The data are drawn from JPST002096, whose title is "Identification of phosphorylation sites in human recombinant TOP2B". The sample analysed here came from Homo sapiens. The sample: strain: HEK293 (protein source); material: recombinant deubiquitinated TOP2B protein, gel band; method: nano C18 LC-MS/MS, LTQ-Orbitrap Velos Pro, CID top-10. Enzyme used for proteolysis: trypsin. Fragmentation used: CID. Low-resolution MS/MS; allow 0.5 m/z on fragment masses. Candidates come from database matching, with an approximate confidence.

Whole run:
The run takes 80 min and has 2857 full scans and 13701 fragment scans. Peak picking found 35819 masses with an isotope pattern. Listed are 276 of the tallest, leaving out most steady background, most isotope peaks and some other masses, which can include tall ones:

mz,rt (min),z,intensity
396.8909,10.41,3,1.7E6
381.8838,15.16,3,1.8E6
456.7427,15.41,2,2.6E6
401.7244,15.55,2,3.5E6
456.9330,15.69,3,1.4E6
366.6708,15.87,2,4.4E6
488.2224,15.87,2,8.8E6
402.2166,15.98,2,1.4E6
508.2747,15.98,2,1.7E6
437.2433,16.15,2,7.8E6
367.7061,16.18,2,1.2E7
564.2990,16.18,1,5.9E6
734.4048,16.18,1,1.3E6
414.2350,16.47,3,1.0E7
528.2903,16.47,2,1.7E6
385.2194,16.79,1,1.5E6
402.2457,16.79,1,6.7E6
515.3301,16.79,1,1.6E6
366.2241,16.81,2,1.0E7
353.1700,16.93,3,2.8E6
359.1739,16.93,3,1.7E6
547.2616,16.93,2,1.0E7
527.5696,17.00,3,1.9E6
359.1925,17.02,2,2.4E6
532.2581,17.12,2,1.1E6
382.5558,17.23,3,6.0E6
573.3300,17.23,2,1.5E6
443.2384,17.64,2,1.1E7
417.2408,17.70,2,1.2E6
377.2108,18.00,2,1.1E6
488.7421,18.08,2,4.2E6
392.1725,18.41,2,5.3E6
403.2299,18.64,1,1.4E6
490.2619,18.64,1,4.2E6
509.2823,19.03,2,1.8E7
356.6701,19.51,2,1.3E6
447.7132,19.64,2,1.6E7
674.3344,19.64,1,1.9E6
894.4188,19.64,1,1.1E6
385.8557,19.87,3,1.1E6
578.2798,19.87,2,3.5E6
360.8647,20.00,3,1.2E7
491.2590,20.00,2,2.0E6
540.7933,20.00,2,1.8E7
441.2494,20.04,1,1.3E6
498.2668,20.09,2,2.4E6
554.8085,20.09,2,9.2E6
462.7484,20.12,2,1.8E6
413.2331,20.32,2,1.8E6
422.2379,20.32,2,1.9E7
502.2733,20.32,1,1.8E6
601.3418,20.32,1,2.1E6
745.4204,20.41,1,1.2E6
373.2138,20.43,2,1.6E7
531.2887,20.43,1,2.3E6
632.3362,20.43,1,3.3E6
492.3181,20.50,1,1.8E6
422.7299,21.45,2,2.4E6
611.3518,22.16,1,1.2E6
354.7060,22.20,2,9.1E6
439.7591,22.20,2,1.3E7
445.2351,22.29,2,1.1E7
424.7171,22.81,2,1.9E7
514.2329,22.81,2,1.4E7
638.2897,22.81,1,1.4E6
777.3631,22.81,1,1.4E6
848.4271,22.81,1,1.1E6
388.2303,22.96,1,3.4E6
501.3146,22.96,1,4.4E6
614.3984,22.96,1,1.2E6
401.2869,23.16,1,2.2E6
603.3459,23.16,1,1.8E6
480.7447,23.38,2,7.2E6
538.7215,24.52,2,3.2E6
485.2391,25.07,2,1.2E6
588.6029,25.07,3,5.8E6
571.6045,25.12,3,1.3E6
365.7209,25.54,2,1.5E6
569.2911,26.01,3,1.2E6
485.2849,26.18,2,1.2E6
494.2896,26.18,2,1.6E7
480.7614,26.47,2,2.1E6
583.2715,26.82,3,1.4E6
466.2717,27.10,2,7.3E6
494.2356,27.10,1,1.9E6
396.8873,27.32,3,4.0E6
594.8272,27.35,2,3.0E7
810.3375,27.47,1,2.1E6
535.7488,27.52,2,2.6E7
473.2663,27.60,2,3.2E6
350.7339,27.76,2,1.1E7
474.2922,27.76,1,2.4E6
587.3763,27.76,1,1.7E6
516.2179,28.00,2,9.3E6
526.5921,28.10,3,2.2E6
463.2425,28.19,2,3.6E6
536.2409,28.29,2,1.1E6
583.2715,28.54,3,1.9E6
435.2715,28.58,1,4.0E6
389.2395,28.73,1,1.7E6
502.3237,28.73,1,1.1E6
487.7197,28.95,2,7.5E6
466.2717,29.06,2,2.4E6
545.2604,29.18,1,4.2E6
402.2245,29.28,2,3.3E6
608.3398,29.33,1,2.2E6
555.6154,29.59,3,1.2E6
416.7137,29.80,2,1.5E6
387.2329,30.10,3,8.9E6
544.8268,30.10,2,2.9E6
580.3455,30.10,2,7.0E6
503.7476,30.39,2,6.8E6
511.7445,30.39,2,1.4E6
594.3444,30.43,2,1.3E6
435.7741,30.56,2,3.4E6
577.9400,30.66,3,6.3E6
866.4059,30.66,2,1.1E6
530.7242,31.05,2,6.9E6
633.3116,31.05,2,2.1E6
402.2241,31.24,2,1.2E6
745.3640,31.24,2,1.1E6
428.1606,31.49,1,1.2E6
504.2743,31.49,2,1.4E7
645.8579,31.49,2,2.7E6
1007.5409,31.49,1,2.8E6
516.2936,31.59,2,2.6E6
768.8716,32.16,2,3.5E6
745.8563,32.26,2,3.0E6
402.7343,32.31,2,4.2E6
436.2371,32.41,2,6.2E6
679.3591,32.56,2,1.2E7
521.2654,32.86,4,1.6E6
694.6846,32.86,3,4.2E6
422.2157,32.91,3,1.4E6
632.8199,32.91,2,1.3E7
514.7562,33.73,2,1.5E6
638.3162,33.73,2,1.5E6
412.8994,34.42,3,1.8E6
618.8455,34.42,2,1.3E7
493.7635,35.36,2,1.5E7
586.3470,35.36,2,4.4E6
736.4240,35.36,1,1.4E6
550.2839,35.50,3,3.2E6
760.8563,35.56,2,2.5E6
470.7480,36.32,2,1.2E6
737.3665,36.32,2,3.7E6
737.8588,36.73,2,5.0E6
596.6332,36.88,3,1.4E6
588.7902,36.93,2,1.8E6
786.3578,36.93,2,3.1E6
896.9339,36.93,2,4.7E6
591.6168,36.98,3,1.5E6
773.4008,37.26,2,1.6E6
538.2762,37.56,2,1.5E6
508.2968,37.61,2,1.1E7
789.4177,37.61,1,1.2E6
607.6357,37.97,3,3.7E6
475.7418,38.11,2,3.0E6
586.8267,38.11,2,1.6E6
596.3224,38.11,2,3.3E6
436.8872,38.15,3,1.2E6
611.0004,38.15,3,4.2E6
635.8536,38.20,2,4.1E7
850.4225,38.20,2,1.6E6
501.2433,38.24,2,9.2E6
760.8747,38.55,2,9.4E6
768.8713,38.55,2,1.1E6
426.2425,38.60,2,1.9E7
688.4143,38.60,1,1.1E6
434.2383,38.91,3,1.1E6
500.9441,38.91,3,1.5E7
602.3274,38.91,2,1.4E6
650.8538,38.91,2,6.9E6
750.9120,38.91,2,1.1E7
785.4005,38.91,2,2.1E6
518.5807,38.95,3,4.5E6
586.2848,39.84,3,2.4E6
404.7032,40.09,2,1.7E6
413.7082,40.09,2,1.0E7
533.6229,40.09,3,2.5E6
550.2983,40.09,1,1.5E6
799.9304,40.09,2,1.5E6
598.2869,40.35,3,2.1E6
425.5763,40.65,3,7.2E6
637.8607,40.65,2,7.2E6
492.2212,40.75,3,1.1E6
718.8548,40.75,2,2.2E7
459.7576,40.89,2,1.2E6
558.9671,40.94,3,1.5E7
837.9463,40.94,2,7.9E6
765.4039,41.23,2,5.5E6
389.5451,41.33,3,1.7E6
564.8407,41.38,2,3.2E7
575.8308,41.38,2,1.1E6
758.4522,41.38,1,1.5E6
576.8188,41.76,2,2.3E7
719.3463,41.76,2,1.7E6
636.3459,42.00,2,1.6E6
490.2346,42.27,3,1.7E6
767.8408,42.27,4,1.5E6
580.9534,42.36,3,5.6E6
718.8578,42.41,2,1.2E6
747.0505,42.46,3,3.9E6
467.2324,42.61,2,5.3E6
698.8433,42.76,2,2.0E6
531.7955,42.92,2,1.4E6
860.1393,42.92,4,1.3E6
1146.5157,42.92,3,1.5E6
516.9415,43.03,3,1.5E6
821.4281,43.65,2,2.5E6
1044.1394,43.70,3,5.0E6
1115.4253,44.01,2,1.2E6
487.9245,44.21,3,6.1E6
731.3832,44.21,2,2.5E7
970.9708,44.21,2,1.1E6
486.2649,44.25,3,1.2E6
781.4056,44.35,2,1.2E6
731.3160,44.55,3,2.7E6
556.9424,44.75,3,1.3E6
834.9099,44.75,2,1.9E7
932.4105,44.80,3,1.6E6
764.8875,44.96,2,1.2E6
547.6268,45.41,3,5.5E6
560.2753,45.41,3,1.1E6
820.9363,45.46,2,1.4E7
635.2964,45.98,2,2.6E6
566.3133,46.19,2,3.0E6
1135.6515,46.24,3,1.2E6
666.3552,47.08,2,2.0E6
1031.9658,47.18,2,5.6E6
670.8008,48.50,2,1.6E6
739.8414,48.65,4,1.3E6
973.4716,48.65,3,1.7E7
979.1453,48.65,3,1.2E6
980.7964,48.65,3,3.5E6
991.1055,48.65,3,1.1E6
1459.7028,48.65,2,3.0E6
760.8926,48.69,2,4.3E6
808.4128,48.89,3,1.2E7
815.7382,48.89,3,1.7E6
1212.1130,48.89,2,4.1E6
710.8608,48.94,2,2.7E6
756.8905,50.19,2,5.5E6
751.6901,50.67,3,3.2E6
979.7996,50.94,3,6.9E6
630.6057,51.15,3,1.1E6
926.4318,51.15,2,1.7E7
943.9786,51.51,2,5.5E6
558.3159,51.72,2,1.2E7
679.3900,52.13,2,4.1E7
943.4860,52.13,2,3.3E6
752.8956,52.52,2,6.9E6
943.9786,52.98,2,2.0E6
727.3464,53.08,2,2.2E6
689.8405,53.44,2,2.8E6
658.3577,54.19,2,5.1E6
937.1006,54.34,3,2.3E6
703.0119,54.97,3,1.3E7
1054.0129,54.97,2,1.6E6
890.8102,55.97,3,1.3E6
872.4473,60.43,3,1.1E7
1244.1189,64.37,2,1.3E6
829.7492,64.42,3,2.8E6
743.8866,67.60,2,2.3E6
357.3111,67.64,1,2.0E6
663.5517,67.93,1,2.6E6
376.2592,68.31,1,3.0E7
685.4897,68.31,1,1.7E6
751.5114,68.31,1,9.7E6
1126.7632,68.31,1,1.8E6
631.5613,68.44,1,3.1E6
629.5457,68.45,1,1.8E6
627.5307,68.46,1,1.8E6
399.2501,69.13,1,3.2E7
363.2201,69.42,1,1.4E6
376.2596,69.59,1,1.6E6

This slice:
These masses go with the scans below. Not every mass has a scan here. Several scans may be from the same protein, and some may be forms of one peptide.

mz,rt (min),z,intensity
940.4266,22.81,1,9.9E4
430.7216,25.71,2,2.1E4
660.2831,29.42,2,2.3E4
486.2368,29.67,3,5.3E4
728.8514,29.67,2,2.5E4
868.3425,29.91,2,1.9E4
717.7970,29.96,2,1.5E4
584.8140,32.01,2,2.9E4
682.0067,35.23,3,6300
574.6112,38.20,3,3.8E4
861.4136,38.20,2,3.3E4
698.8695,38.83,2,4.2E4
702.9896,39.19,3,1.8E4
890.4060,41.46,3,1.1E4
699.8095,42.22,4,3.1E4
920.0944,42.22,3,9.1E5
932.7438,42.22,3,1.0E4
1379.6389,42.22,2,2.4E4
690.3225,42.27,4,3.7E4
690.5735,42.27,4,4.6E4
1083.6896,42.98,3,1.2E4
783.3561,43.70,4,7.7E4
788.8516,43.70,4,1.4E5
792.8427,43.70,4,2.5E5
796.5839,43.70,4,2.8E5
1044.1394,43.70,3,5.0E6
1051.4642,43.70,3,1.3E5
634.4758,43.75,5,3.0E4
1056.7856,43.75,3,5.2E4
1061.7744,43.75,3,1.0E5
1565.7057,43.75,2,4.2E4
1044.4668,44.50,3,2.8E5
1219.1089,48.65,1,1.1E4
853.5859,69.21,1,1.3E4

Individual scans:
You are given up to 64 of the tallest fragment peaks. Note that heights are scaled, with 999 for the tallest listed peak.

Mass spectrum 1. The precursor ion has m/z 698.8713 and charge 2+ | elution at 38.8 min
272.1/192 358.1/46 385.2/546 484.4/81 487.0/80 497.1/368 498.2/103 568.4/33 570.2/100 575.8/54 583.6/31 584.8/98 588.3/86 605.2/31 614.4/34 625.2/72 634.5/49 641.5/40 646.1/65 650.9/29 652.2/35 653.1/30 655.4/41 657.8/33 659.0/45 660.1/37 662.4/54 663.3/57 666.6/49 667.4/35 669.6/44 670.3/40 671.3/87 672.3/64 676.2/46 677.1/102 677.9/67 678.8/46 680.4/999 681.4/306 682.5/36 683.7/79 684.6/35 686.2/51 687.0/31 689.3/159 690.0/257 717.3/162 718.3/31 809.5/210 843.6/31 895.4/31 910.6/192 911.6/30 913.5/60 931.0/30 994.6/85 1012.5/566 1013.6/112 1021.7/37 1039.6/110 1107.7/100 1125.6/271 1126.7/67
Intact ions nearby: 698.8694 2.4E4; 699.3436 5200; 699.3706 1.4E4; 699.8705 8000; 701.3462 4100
Top hit: DLEETEPVVIPR
How sure: confident
Assignments:
272.1  y2
385.2  y3
484.4  y4
583.6  y5
680.4  y6
809.5  y7
910.6  y8
1039.6  y9
584.8  y10(2+)
641.5  y11(2+)
358.1  b3
588.3  b5
717.3  b6
913.5  b8
1012.5  b9
1125.6  b10
570.2  b5-H2O
895.4  b8-H2O
994.6  b9-H2O
690.0  parent-H2O(2+)
681.4  y6 13C
718.3  b6 13C
911.6  y8 13C
1013.6  b9 13C
1126.7  b10 13C

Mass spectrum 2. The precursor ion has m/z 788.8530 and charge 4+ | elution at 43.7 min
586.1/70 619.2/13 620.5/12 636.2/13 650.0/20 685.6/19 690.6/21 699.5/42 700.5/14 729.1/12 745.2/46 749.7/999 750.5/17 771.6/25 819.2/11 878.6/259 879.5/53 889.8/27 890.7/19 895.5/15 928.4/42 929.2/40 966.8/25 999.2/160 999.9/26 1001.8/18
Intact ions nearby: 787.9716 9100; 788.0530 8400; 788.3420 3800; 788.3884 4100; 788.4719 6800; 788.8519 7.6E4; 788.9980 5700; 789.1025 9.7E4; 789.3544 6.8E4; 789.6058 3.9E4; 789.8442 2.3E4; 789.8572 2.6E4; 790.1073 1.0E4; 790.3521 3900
Top hit: ASPITNDGEDEFVPSDGLDKDEYTFSPGK with a sodium ion in place of a proton (+21.982 Da); the site is not settled
How sure: tentative
Assignments:
928.4  y8
878.6  y16(2+)
749.7  y20(3+)
999.2  y27(3+)

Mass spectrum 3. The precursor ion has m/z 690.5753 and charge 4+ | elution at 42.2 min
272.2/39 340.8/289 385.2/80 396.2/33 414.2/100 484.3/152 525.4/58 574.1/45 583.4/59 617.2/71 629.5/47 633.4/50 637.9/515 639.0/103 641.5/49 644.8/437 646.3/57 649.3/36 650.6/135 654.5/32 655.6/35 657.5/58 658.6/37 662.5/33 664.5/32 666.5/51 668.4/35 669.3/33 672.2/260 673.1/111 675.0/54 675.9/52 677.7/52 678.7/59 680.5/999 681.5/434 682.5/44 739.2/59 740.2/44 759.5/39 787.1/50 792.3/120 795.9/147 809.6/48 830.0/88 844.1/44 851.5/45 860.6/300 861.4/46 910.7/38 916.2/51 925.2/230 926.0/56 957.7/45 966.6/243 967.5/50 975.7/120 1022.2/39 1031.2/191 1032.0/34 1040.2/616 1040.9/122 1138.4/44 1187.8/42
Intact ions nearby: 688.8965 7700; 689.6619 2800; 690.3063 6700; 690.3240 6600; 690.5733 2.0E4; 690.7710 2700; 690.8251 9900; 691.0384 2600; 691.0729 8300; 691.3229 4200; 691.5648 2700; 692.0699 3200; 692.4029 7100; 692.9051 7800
Top hit: NPWSDDESKSESDLEETEPVVIPR as its M+1 isotope
How sure: confident
Assignments:
272.2  y2
385.2  y3
484.3  y4
583.4  y5
680.5  y6
340.8  y6(2+)
809.6  y7
795.9  b14(2+)
860.6  b15(2+)
925.2  b16(2+)
975.7  b17(2+)
1040.2  b18(2+)
662.5  y6-H2O
966.6  b17-H2O(2+)
681.5  y6 13C

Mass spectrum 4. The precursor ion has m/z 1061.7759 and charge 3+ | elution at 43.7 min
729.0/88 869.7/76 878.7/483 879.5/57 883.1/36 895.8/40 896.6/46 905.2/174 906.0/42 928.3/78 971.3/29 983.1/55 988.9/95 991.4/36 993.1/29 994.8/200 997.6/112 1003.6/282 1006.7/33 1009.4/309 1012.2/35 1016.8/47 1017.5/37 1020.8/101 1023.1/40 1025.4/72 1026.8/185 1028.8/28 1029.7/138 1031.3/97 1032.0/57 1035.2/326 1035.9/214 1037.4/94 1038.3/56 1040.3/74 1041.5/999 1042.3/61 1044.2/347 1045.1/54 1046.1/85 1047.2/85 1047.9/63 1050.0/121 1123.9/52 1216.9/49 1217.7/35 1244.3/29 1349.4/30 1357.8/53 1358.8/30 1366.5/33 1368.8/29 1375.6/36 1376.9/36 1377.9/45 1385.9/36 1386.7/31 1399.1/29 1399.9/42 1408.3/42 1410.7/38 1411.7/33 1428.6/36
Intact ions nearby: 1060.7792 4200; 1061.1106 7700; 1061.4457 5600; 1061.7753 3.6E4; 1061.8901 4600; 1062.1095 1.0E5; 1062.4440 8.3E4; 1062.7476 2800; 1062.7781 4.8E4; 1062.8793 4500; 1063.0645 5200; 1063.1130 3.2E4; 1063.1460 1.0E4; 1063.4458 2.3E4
Top hit: ASPITNDGEDEFVPSDGLDKDEYTFSPGK, carrying an iron(III) ion in place of three protons (+52.911 Da) at an undetermined site
How sure: tentative
Assignments:
729.0  y13(2+)
878.7  y16(2+)
1009.4  y27(3+)
1428.6  b13
1035.2  b10-H2O

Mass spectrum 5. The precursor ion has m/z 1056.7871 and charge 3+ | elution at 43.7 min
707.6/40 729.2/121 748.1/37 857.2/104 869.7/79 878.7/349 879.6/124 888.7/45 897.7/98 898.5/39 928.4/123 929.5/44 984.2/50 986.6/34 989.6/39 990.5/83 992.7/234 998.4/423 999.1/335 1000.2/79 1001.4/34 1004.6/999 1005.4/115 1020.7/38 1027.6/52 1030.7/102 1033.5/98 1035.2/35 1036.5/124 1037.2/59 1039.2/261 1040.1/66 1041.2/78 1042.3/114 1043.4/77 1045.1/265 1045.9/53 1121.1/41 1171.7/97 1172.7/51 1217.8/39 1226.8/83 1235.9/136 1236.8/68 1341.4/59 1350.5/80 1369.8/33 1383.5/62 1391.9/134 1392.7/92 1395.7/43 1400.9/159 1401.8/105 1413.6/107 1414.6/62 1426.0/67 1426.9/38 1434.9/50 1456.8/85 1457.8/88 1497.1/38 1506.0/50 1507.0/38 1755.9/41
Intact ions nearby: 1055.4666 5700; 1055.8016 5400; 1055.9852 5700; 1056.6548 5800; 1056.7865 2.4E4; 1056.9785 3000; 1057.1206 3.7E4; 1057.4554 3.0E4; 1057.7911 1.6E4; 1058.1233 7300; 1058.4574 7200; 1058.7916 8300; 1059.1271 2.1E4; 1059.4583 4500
Top hit: ASPITNDGEDEFVPSDGLDKDEYTFSPGK + a calcium ion in place of two protons (+37.947 Da) (site open)
How sure: tentative
Assignments:
928.4  y8
1171.7  y10
1456.8  y13
729.2  y13(2+)
1755.9  y16
878.7  y16(2+)
1235.9  y22(2+)
1350.5  y24(2+)
1400.9  y25(2+)
1506.0  y27(2+)
1004.6  y27(3+)
1033.5  y28(3+)
1413.6  b13
857.2  b16(2+)
999.1  b19(2+)
1121.1  b21(2+)
992.7  y18-H2O(2+)
998.4  y27-H2O(3+)
1395.7  b13-H2O
990.5  b19-H2O(2+)
929.5  y8 13C
1172.7  y10 13C
1414.6  b13 13C

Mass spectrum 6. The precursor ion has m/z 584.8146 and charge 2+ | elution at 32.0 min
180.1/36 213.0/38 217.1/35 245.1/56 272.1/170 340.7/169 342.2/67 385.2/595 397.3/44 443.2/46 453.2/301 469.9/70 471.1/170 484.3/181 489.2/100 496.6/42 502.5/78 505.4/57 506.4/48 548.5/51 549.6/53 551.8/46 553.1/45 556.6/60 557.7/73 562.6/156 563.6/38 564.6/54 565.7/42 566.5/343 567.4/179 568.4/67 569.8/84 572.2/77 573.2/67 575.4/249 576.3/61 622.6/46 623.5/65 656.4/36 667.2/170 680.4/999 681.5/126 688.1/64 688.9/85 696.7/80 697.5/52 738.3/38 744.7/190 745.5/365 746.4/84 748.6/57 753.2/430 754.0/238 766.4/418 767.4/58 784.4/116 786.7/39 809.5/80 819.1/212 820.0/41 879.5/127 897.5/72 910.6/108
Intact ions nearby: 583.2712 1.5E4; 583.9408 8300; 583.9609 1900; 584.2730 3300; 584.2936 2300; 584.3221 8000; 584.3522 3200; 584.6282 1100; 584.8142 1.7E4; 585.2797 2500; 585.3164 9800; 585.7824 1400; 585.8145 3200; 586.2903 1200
Relative to scan 1, this peptide measures about 228.11 Da lighter. Recurring here: that scan's y2, y3, y4, y6, y7 and y8. Moved by the same mass: scan 1's b6 to 489.2 (b4 here), b9 to 784.4 (b7 here), b10 to 897.5 (b8 here).
Top hit: EETEPVVIPR
How sure: confident
Assignments:
272.1  y2
385.2  y3
484.3  y4
680.4  y6
340.7  y6(2+)
809.5  y7
910.6  y8
489.2  b4
784.4  b7
897.5  b8
342.2  b3-H2O
471.1  b4-H2O
667.2  b6-H2O
766.4  b7-H2O
879.5  b8-H2O
681.5  y6 13C
767.4  b7-H2O 13C

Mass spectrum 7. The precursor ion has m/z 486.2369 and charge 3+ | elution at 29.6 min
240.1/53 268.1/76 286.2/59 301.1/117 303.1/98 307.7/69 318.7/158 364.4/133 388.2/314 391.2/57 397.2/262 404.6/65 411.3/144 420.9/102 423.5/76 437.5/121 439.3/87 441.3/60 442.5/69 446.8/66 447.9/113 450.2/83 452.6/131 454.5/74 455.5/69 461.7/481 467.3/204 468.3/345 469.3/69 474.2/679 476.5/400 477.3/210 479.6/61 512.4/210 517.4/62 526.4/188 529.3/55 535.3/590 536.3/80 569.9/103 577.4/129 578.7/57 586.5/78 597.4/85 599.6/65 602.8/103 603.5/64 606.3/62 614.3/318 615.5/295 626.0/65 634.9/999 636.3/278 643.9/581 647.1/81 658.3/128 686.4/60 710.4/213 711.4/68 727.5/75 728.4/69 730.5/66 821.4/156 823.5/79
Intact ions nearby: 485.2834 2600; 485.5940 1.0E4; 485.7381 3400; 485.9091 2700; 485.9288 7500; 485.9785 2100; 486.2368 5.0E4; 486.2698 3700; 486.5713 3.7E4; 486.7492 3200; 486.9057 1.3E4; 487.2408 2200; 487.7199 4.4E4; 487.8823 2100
Top hit: GLDKDEYTFSPGK
How sure: confident
Assignments:
301.1  y3
388.2  y4
535.3  y5
636.3  y6
318.7  y6(2+)
586.5  y10(2+)
643.9  y11(2+)
467.3  y12(3+)
286.2  b3
529.3  b5
658.3  b6
821.4  b7
411.3  b7(2+)
461.7  b8(2+)
577.4  y10-H2O(2+)
634.9  y11-H2O(2+)
397.2  b4-NH3
526.4  b9-H2O(2+)
569.9  b10-H2O(2+)
536.3  y5 13C

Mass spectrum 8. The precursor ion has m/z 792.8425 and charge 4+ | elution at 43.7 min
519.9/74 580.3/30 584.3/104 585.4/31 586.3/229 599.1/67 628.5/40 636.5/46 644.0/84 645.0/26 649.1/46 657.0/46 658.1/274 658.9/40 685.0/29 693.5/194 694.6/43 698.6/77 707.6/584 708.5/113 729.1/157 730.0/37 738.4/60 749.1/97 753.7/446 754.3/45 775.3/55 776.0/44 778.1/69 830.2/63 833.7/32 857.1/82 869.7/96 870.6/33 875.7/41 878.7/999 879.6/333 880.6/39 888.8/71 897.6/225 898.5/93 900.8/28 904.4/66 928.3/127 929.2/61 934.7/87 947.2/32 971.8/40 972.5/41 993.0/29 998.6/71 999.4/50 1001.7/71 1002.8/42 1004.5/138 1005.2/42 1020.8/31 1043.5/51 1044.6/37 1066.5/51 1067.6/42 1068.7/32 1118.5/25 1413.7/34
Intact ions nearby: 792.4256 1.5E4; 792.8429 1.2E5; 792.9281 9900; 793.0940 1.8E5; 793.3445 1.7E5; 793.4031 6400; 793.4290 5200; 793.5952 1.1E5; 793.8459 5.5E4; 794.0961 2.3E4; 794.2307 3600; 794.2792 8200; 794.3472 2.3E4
Top hit: ASPITNDGEDEFVPSDGLDKDEYTFSPGK with a calcium ion in place of two protons (+37.947 Da) (unlocalised)
How sure: fairly confident
Assignments:
636.5  y6
1043.5  y9
644.0  y11(2+)
729.1  y13(2+)
878.7  y16(2+)
1004.5  y27(3+)
584.3  b6
658.1  b12(2+)
1413.7  b13
707.6  b13(2+)
857.1  b16(2+)
869.7  y16-H2O(2+)
586.3  y16(3+) or y10(2+)
928.3  y8 or y17(2+)
585.4  b6 13C
1044.6  y9 13C

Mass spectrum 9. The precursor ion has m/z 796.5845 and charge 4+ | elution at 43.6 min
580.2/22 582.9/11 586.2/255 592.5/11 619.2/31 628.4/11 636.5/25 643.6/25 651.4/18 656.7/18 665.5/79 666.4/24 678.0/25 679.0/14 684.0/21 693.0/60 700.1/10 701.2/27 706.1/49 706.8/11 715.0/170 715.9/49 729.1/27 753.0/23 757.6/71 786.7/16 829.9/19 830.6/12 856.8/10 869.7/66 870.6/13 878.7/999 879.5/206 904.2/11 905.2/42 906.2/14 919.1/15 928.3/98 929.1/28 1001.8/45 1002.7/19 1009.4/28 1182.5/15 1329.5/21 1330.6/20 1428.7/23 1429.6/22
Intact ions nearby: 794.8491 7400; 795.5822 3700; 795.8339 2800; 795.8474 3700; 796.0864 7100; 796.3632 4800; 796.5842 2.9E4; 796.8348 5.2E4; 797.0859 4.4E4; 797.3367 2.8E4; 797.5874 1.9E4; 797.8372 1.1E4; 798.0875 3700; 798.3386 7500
Top hit: ASPITNDGEDEFVPSDGLDKDEYTFSPGK with an iron(III) ion in place of three protons (+52.911 Da); the site is not settled
How sure: tentative
Assignments:
636.5  y6
729.1  y13(2+)
878.7  y16(2+)
1001.8  y18(2+)
1009.4  y27(3+)
1329.5  b12
1428.7  b13
715.0  b13(2+)
869.7  y16-H2O(2+)
586.2  y16(3+) or y10(2+)
928.3  y17(2+) or y8
1330.6  b12 13C
1429.6  b13 13C

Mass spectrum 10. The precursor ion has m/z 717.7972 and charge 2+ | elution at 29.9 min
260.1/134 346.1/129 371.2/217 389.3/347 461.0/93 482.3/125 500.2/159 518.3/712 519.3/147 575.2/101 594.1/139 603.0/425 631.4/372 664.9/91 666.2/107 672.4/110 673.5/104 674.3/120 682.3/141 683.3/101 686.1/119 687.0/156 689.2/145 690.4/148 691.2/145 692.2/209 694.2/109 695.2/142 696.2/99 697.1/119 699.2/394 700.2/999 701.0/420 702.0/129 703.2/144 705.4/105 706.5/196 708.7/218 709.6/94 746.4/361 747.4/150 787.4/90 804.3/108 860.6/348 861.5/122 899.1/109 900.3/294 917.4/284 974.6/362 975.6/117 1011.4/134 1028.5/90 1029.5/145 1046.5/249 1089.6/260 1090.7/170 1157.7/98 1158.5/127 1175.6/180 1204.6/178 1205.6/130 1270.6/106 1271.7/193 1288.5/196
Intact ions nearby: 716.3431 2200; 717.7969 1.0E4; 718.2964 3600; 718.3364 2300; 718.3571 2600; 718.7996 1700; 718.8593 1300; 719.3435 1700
Top hit: DDDDNNDLEELK
How sure: confident
Assignments:
260.1  y2
389.3  y3
518.3  y4
631.4  y5
746.4  y6
860.6  y7
974.6  y8
1089.6  y9
1204.6  y10
603.0  y10(2+)
346.1  b3
461.0  b4
575.2  b5
689.2  b6
804.3  b7
917.4  b8
1046.5  b9
1175.6  b10
1288.5  b11
500.2  y4-H2O
900.3  b8-NH3
1028.5  b9-H2O
1158.5  b10-NH3
1270.6  b11-H2O
519.3  y4 13C
747.4  y6 13C
861.5  y7 13C
975.6  y8 13C
1090.7  y9 13C
1205.6  y10 13C

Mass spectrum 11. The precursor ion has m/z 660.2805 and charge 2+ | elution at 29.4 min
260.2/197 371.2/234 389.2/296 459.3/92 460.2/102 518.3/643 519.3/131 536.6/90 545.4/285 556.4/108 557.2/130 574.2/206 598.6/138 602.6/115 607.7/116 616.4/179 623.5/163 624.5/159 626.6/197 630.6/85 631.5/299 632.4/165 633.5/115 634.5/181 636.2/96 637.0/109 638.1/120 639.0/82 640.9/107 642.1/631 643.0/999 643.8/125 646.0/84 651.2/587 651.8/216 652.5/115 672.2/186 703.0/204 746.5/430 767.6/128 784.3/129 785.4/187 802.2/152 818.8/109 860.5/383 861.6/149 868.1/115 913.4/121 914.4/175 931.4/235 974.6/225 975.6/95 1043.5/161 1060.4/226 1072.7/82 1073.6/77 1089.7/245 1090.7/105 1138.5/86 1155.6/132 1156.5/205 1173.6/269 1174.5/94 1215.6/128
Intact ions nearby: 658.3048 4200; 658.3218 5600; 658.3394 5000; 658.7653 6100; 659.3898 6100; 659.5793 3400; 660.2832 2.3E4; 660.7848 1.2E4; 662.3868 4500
Against scan 10, the neutral mass is about 115.03 Da lighter. Shared peaks include that scan's y2, y3, y4, y5, y6, y7, y8 and y9. Moved by the same mass: that scan's b5 to 460.2 (b4 here), b6 to 574.2 (b5 here), b8 to 802.2 (b7 here), b9 to 931.4 (b8 here), b10 to 1060.4 (b9 here).
Top hit: DDDNNDLEELK
How sure: confident
Assignments:
260.2  y2
389.2  y3
518.3  y4
631.5  y5
746.5  y6
860.5  y7
974.6  y8
1089.7  y9
545.4  y9(2+)
460.2  b4
574.2  b5
802.2  b7
931.4  b8
1060.4  b9
1173.6  b10
557.2  b5-NH3
672.2  b6-NH3
784.3  b7-H2O
785.4  b7-NH3
913.4  b8-H2O
914.4  b8-NH3
1043.5  b9-NH3
1156.5  b10-NH3
651.2  parent-H2O(2+)
519.3  y4 13C
632.4  y5 13C
861.6  y7 13C
975.6  y8 13C
1090.7  y9 13C
1174.5  b10 13C

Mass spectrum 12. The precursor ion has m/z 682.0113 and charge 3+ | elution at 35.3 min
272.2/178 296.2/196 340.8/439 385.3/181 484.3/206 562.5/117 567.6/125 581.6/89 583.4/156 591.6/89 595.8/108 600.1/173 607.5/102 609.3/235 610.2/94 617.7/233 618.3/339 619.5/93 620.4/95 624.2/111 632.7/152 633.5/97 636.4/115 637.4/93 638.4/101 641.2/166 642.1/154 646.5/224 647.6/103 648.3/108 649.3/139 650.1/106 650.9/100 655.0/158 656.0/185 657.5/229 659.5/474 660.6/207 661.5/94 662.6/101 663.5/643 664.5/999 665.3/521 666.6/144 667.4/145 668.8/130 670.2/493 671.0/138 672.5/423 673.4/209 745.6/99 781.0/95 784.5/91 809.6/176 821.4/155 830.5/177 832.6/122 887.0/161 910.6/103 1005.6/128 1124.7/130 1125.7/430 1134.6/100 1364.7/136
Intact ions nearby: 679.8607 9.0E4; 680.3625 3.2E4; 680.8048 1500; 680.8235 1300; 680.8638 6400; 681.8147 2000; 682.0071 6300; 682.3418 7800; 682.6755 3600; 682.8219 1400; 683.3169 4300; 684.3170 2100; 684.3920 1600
Against scan 1, the neutral mass is about 647.28 Da heavier. Shared peaks include that scan's y2, y3, y4, y5, y7 and y8. Moved by the same mass: scan 1's b3 to 1005.6 (b9 here), b6 to 1364.7 (b12 here).
Top hit: ESKSESDLEETEPVVIPR
How sure: confident
Assignments:
272.2  y2
385.3  y3
484.3  y4
583.4  y5
340.8  y6(2+)
809.6  y7
910.6  y8
648.3  b6
1005.6  b9
1134.6  b10
618.3  b11(2+)
1364.7  b12
781.0  b14(2+)
830.5  b15(2+)
887.0  b16(2+)
663.5  y6-NH3
821.4  b15-H2O(2+)

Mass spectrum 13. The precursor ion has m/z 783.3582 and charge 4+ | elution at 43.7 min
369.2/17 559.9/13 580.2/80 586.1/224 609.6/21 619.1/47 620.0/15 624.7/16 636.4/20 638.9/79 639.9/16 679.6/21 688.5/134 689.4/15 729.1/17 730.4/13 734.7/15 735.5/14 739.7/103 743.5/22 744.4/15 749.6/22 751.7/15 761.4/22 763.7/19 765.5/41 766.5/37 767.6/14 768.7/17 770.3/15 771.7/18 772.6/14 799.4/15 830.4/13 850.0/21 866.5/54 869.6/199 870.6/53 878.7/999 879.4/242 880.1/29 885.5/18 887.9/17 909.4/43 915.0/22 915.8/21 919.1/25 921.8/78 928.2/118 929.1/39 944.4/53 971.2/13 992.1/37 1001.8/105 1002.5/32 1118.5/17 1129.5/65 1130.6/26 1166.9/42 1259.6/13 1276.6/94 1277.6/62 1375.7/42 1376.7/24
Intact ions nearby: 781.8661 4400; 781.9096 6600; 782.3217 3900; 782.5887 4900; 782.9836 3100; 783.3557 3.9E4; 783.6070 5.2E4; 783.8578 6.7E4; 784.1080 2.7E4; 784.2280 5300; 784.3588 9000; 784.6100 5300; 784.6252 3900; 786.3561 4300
Against scan 8, this peptide measures about 37.94 Da lighter. Recurring here: that scan's y6 and y16(2+). Shifted by that mass, divided by the ion's charge: that scan's b13 to 1375.7, b13(2+) to 688.5.
Top hit: ASPITNDGEDEFVPSDGLDKDEYTFSPGK
How sure: fairly confident
Assignments:
636.4  y6
878.7  y16(2+)
928.2  y17(2+)
1001.8  y18(2+)
749.6  y20(3+)
1129.5  b11
1276.6  b12
1375.7  b13
688.5  b13(2+)
866.5  b17(2+)
1166.9  b22(2+)
869.6  y16-H2O(2+)
580.2  y16-H2O(3+)
919.1  y17-H2O(2+)
586.1  y16(3+) or y10(2+)
1130.6  b11 13C
1277.6  b12 13C
1376.7  b13 13C

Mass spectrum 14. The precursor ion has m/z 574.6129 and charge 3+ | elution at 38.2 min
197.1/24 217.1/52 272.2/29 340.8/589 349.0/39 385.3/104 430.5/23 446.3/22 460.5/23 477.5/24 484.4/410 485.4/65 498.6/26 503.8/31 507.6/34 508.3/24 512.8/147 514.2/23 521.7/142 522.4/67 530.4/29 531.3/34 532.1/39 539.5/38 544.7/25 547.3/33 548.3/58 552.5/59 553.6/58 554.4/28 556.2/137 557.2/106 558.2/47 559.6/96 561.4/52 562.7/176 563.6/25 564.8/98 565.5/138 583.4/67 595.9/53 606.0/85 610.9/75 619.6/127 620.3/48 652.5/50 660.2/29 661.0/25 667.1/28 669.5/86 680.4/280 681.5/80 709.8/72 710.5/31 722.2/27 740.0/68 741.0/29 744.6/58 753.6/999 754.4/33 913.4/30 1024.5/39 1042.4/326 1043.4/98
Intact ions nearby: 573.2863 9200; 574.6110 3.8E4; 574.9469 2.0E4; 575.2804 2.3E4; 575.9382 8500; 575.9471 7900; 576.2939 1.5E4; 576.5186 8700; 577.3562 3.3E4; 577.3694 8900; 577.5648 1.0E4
Compared with scan 12, the neutral mass is about 322.20 Da lighter. Shared peaks include that scan's y2, y3, y4, y5 and y6(2+). Shifted by that mass, divided by the ion's charge: scan 12's b12 to 1042.4 (b9 here), b14(2+) to 619.6 (b11(2+) here), b15(2+) to 669.5 (b12(2+) here).
Top hit: SESDLEETEPVVIPR and a sodium ion in place of a proton (+21.982 Da), position not fixed by the fragments
How sure: fairly confident
Assignments:
272.2  y2
385.3  y3
484.4  y4
583.4  y5
680.4  y6
340.8  y6(2+)
531.3  y9(2+)
595.9  y10(2+)
652.5  y11(2+)
753.6  y13(2+)
217.1  b2
446.3  b8(2+)
1042.4  b9
521.7  b9(2+)
619.6  b11(2+)
669.5  b12(2+)
514.2  b5-H2O
512.8  b9-H2O(2+)
485.4  y4 13C
681.5  y6 13C
1043.4  b9 13C

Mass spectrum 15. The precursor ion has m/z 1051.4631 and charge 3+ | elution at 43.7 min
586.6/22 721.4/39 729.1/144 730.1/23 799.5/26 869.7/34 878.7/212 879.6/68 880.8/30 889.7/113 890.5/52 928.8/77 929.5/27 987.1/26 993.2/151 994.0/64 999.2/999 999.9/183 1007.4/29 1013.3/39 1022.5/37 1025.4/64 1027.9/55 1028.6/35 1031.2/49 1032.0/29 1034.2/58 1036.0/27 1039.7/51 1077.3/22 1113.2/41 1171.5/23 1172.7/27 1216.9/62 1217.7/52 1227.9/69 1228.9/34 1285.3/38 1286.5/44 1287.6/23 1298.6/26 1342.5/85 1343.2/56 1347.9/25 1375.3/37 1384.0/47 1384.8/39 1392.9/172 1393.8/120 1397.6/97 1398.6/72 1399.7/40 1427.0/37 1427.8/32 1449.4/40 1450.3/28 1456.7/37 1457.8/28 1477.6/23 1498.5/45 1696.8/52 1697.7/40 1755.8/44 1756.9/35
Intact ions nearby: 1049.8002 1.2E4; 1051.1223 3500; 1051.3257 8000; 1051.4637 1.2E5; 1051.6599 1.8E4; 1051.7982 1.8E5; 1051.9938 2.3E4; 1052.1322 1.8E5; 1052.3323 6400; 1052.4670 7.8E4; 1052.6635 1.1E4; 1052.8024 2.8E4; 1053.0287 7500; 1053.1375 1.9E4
Compared with scan 13, the neutral mass is about 21.96 Da heavier. Recurring here: scan 13's y16(2+). Shifted by that mass: that scan's b12 to 1298.6, b13 to 1397.6.
Top hit: ASPITNDGEDEFVPSDGLDKDEYTFSPGK plus a sodium ion in place of a proton (+21.982 Da), site not determined
How sure: fairly confident
Assignments:
799.5  y7
1171.5  y10
1456.7  y13
729.1  y13(2+)
1755.8  y16
878.7  y16(2+)
1227.9  y22(2+)
1285.3  y23(2+)
1342.5  y24(2+)
1392.9  y25(2+)
1449.4  y26(2+)
999.2  y27(3+)
1022.5  b10
1298.6  b12
1397.6  b13
1696.8  b16
1113.2  b21(2+)
1398.6  b13 13C
1457.8  y13 13C
1697.7  b16 13C
1756.9  y16 13C

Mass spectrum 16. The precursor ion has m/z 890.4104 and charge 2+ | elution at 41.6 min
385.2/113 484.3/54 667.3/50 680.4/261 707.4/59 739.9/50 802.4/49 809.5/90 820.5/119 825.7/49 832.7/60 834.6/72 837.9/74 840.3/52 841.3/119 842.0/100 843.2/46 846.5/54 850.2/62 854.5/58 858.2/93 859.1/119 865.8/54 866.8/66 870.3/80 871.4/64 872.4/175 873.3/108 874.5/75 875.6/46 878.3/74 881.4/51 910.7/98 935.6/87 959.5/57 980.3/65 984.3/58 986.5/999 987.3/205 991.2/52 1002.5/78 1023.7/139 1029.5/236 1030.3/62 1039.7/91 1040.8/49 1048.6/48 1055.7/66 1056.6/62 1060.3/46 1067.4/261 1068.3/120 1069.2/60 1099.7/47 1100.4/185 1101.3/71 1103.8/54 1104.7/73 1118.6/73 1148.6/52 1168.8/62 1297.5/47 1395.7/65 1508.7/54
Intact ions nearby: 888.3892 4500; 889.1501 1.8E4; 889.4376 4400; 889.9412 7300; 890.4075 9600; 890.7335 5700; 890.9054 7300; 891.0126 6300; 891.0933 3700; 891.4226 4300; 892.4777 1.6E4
Against scan 14, this peptide measures about 57.99 Da heavier. The peaks in common include that scan's y3, y4 and y6. Moved by the same mass: that scan's b9 to 1100.4.
Top hit: S[Phospho]ESDLEETEPVVIPR
How sure: tentative
Other contenders: SES[Phospho]DLEETEPVVIPR (doubtful)
Assignments for the leading candidate:
385.2  y3
484.3  y4
680.4  y6
809.5  y7
910.7  y8
1039.7  y9
870.3  b7
1100.4  b9
1395.7  b12
1508.7  b13
1002.5  b9-H3PO4
1297.5  b12-H3PO4
841.3  parent-H3PO4(2+)
881.4  parent-H2O(2+)
1040.8  y9 13C
1101.3  b9 13C

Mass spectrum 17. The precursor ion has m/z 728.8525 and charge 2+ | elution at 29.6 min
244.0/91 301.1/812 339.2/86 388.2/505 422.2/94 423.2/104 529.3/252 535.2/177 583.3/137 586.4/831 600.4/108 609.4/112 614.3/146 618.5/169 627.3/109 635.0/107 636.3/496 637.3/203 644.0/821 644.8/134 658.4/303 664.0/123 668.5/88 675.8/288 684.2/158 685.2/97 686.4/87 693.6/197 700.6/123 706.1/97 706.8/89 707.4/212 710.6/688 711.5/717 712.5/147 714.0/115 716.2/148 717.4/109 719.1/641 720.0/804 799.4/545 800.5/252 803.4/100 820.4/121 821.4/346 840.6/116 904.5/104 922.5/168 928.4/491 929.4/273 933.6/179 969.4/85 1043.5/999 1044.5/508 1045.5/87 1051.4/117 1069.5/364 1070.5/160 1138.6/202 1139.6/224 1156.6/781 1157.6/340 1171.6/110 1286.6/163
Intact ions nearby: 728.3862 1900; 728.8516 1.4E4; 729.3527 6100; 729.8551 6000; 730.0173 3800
Same neutral mass as scan 7, at another charge and at about the same time. The peaks in common include scan 7's b5, b6, b7, y3, y4, y6, y10(2+) and y11(2+).
Top hit: GLDKDEYTFSPGK
How sure: confident
Assignments:
301.1  y3
388.2  y4
636.3  y6
799.4  y7
928.4  y8
1043.5  y9
1171.6  y10
586.4  y10(2+)
1286.6  y11
644.0  y11(2+)
700.6  y12(2+)
529.3  b5
658.4  b6
821.4  b7
922.5  b8
1069.5  b9
1156.6  b10
627.3  b11(2+)
803.4  b7-H2O
904.5  b8-H2O
1051.4  b9-H2O
1138.6  b10-H2O
1139.6  b10-NH3
535.2  y5 or b9(2+)
720.0  parent-H2O(2+)
637.3  y6 13C
800.5  y7 13C
929.4  y8 13C
1044.5  y9 13C
1070.5  b9 13C
1157.6  b10 13C

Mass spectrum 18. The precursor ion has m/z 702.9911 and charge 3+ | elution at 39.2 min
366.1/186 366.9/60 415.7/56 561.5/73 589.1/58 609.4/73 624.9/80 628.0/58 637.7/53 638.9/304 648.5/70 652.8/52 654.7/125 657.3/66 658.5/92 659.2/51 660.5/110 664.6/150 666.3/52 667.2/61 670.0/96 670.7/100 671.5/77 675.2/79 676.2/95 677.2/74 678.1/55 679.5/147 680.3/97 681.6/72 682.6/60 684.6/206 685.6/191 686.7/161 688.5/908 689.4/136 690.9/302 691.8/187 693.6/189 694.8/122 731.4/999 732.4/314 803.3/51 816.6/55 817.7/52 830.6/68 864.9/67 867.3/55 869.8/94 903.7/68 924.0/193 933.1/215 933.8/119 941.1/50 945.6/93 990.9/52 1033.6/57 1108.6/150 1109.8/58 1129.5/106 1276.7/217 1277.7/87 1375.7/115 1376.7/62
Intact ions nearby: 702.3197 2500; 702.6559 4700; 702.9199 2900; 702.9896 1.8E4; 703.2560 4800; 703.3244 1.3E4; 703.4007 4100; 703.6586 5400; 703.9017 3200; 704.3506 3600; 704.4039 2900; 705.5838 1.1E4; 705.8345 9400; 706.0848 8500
Top hit: ASPITNDGEDEFVPSDGLDK as its M+1 isotope
How sure: fairly confident
Assignments:
731.4  y7
830.6  y8
676.2  y12(2+)
869.8  y16(2+)
1129.5  b11
1276.7  b12
638.9  b12(2+)
1375.7  b13
688.5  b13(2+)
679.5  b13-H2O(2+)
732.4  y7 13C
1277.7  b12 13C
1376.7  b13 13C

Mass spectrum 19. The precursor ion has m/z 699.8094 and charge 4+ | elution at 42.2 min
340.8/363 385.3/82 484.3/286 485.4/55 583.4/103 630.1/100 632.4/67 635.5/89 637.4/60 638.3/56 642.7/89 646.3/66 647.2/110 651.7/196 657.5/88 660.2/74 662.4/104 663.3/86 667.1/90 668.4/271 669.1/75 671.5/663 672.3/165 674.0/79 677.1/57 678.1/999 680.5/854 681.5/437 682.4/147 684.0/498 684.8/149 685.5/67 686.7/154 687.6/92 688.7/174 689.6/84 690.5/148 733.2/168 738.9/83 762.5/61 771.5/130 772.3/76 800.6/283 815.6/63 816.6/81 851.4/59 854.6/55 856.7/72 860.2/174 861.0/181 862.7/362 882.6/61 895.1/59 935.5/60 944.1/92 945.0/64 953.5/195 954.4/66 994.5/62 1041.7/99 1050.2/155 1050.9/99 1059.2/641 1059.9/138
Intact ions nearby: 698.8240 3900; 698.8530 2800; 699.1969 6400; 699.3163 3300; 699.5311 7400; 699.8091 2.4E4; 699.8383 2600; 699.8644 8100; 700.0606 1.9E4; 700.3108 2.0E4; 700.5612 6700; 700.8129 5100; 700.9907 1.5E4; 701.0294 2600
Compared with scan 12, this peptide measures about 752.20 Da heavier. The peaks in common include scan 12's y3, y4, y5 and y6(2+). Moved by the same mass, divided by the ion's charge: scan 12's b11(2+) to 994.5 (b17(2+) here).
Top hit: NPWSDDESKSESDLEETEPVVIPR, carrying a calcium ion in place of two protons (+37.947 Da) at an undetermined site
How sure: fairly confident
Assignments:
385.3  y3
484.3  y4
583.4  y5
680.5  y6
340.8  y6(2+)
1041.7  y18(2+)
733.2  y19(3+)
771.5  y20(3+)
800.6  y21(3+)
862.7  y22(3+)
944.1  b16(2+)
994.5  b17(2+)
1059.2  b18(2+)
662.4  y6-H2O
851.4  b15-H2O(2+)
681.5  y6 13C

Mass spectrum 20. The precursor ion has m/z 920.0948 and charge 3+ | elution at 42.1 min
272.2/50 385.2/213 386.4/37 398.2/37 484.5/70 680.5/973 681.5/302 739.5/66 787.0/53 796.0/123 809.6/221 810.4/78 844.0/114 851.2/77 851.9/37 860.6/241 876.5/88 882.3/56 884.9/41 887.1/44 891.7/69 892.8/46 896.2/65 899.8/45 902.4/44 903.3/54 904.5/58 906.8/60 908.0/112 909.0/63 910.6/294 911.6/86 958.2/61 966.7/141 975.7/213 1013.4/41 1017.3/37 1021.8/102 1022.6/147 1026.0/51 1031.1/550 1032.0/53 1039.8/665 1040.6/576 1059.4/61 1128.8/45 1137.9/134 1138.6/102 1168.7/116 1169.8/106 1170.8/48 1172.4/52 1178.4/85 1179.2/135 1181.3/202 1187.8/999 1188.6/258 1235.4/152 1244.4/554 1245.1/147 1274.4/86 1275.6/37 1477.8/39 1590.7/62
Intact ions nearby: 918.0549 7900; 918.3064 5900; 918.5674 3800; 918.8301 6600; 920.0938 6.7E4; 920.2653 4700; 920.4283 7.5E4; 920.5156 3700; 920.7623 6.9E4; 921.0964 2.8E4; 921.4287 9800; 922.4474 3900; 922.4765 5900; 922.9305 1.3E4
Compared with scan 19, this peptide measures about 37.95 Da lighter. Recurring here: that scan's y3, y4 and y6. Moved by the same mass, divided by the ion's charge: scan 19's b17(2+) to 975.7.
Top hit: NPWSDDESKSESDLEETEPVVIPR
How sure: confident
Assignments:
272.2  y2
385.2  y3
484.5  y4
680.5  y6
809.6  y7
910.6  y8
1168.7  y10
958.2  y17(2+)
1181.3  y21(2+)
1274.4  y22(2+)
882.3  y23(3+)
398.2  b3
1059.4  b9
1275.6  b11
1477.8  b13
739.5  b13(2+)
1590.7  b14
796.0  b14(2+)
860.6  b15(2+)
975.7  b17(2+)
1187.8  b21(2+)
1244.4  b22(2+)
787.0  b14-H2O(2+)
1031.1  b18-H2O(2+)
1022.6  y18(2+) or y9-NH3
1039.8  y9 or b18(2+)
1137.9  y20(2+) or b20(2+)
1235.4  b22-H2O(2+) or b22-NH3(2+)
386.4  y3 13C
681.5  y6 13C
810.4  y7 13C
911.6  y8 13C
1169.8  y10 13C

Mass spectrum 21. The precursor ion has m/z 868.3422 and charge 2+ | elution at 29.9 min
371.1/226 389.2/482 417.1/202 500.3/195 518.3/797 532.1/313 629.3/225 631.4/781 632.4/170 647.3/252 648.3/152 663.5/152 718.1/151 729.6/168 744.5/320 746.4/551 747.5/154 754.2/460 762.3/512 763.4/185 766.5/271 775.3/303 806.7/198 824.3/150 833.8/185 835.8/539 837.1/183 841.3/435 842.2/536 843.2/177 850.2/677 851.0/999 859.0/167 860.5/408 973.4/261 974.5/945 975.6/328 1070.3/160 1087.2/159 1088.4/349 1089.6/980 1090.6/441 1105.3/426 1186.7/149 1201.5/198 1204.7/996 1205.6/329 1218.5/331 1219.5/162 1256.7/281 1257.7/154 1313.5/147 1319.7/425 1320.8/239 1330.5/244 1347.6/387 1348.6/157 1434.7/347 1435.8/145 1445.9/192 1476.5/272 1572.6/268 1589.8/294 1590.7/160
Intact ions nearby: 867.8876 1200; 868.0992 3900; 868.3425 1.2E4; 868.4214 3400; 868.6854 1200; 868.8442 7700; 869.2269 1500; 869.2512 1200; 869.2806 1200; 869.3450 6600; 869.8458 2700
Relative to scan 10, this peptide measures about 301.09 Da heavier. Shared peaks include that scan's y3, y4, y5, y6, y7, y8, y9 and y10. Shifted by that mass: scan 10's b3 to 647.3 (b6 here), b4 to 762.3 (b7 here), b7 to 1105.3 (b10 here), b8 to 1218.5 (b11 here), b9 to 1347.6 (b12 here).
Top hit: ADDDDDDNNDLEELK
How sure: confident
Assignments:
389.2  y3
518.3  y4
631.4  y5
746.4  y6
860.5  y7
974.5  y8
1089.6  y9
1204.7  y10
1319.7  y11
1434.7  y12
718.1  y12(2+)
775.3  y13(2+)
417.1  b4
532.1  b5
647.3  b6
762.3  b7
1105.3  b10
1218.5  b11
1347.6  b12
1476.5  b13
1589.8  b14
766.5  y13-H2O(2+)
629.3  b6-H2O
973.4  b9-NH3
1201.5  b11-NH3
1330.5  b12-NH3
1572.6  b14-NH3
632.4  y5 13C
747.5  y6 13C
763.4  b7 13C
975.6  y8 13C
1090.6  y9 13C
1205.6  y10 13C
1219.5  b11 13C
1320.8  y11 13C
1348.6  b12 13C
1435.8  y12 13C
1590.7  b14 13C

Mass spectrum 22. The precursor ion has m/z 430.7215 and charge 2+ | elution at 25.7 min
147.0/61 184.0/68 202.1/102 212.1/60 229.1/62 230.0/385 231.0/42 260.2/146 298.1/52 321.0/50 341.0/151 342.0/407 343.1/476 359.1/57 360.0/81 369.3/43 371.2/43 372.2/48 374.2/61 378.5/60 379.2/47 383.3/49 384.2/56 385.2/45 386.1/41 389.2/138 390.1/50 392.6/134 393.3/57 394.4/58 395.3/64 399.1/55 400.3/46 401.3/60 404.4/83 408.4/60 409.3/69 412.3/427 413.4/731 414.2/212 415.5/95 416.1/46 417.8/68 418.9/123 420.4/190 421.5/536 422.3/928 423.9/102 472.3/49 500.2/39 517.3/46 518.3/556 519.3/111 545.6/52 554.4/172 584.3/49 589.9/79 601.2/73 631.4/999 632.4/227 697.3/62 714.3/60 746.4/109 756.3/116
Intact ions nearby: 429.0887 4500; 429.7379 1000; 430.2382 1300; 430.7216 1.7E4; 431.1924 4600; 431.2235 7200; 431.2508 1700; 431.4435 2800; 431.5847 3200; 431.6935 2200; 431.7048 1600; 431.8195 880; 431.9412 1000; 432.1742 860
Against scan 11, this peptide measures about 459.12 Da lighter. The peaks in common include that scan's y2, y3, y4, y5 and y6. Moved by the same mass: that scan's b7 to 343.1 (b3 here), b8 to 472.3 (b4 here), b9 to 601.2 (b5 here), b10 to 714.3 (b6 here).
Top hit: NDLEELK
How sure: confident
Assignments:
147.0  y1
260.2  y2
389.2  y3
518.3  y4
631.4  y5
746.4  y6
230.0  b2
343.1  b3
472.3  b4
601.2  b5
714.3  b6
371.2  y3-H2O
372.2  y3-NH3
500.2  y4-H2O
212.1  b2-H2O
697.3  b6-NH3
202.1  a2
421.5  parent-H2O(2+)
390.1  y3 13C
519.3  y4 13C
632.4  y5 13C

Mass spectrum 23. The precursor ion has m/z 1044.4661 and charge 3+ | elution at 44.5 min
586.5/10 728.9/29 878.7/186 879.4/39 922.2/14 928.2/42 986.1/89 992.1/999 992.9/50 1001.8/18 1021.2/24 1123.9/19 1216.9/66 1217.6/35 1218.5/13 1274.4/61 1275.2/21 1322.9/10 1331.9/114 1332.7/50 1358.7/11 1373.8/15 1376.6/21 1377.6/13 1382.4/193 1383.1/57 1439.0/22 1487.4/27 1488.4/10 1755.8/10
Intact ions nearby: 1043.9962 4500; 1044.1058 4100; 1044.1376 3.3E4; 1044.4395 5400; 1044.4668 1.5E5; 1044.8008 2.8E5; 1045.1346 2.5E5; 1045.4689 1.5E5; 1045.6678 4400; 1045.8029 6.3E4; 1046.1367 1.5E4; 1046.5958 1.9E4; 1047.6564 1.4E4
Top hit: ASPITN[Deamidated]DGEDEFVPSDGLDKDEYTFSPGK
How sure: tentative
Assignments:
1755.8  y16
878.7  y16(2+)
1216.9  y22(2+)
1274.4  y23(2+)
1331.9  y24(2+)
1382.4  y25(2+)
1439.0  y26(2+)
1487.4  y27(2+)
992.1  y27(3+)
1021.2  y28(3+)
1376.6  b13
986.1  y27-H2O(3+)
1377.6  b13 13C

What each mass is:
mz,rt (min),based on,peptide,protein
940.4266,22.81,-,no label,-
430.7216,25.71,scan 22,NDLEELK,TOP2B
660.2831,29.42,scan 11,DDDNNDLEELK,TOP2B
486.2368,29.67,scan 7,GLDKDEYTFSPGK,TOP2B
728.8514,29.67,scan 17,GLDKDEYTFSPGK,TOP2B
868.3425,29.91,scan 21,ADDDDDDNNDLEELK,TOP2B
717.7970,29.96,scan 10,DDDDNNDLEELK,TOP2B
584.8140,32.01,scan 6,EETEPVVIPR,TOP2B
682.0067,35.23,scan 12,ESKSESDLEETEPVVIPR,TOP2B
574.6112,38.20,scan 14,SESDLEETEPVVIPR with a sodium ion in place of a proton (+21.982 Da) (unlocalised),TOP2B
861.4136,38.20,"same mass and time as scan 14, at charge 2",SESDLEETEPVVIPR with a sodium ion in place of a proton (+21.982 Da); the site is not settled,TOP2B
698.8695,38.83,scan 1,DLEETEPVVIPR,TOP2B
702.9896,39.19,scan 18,ASPITNDGEDEFVPSDGLDK as its M+1 isotope,TOP2B
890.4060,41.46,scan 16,S[Phospho]ESDLEETEPVVIPR (site uncertain),TOP2B
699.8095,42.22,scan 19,NPWSDDESKSESDLEETEPVVIPR + a calcium ion in place of two protons (+37.947 Da) (site open),TOP2B
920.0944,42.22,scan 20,NPWSDDESKSESDLEETEPVVIPR,TOP2B
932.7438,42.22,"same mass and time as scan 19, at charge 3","NPWSDDESKSESDLEETEPVVIPR plus a calcium ion in place of two protons (+37.947 Da), site not determined",TOP2B
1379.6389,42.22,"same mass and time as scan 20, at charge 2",NPWSDDESKSESDLEETEPVVIPR,TOP2B
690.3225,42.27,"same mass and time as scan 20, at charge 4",NPWSDDESKSESDLEETEPVVIPR,TOP2B
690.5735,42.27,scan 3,NPWSDDESKSESDLEETEPVVIPR as its M+1 isotope,TOP2B
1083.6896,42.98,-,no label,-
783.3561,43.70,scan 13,ASPITNDGEDEFVPSDGLDKDEYTFSPGK,TOP2B
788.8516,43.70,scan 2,ASPITNDGEDEFVPSDGLDKDEYTFSPGK + a sodium ion in place of a proton (+21.982 Da) (site open) (only a guess),"TOP2B, if the peptide is right"
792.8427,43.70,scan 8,ASPITNDGEDEFVPSDGLDKDEYTFSPGK + a calcium ion in place of two protons (+37.947 Da) (site open),TOP2B
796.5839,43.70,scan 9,ASPITNDGEDEFVPSDGLDKDEYTFSPGK with an iron(III) ion in place of three protons (+52.911 Da) (unlocalised) (only a guess),"TOP2B, if the peptide is right"
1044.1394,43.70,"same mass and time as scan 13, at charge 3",ASPITNDGEDEFVPSDGLDKDEYTFSPGK,TOP2B
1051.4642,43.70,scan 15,ASPITNDGEDEFVPSDGLDKDEYTFSPGK with a sodium ion in place of a proton (+21.982 Da) (unlocalised),TOP2B
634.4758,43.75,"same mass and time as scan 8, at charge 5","ASPITNDGEDEFVPSDGLDKDEYTFSPGK, carrying a calcium ion in place of two protons (+37.947 Da) at an undetermined site",TOP2B
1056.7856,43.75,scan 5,ASPITNDGEDEFVPSDGLDKDEYTFSPGK with a calcium ion in place of two protons (+37.947 Da); the site is not settled (only a guess),"TOP2B, if the peptide is right"
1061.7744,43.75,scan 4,ASPITNDGEDEFVPSDGLDKDEYTFSPGK with an iron(III) ion in place of three protons (+52.911 Da); the site is not settled (only a guess),"TOP2B, if the peptide is right"
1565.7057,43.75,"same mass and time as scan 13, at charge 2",ASPITNDGEDEFVPSDGLDKDEYTFSPGK,TOP2B
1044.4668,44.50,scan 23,ASPITN[Deamidated]DGEDEFVPSDGLDKDEYTFSPGK (only a guess),"TOP2B, if the peptide is right"
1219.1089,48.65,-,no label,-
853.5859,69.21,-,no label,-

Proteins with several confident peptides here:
- Scans 1, 3, 6, 7, 8, 10, 11, 12, 13, 14, 15, 16, 17, 18, 19, 20, 21 and 22: 12 peptides of DNA topoisomerase 2-beta (TOP2B, Q02880). These scans cover residues 1333-1356, 1382-1396 and 1399-1427 of its 1626 residues. Scans 2, 4, 5, 9 and 23 may belong here too.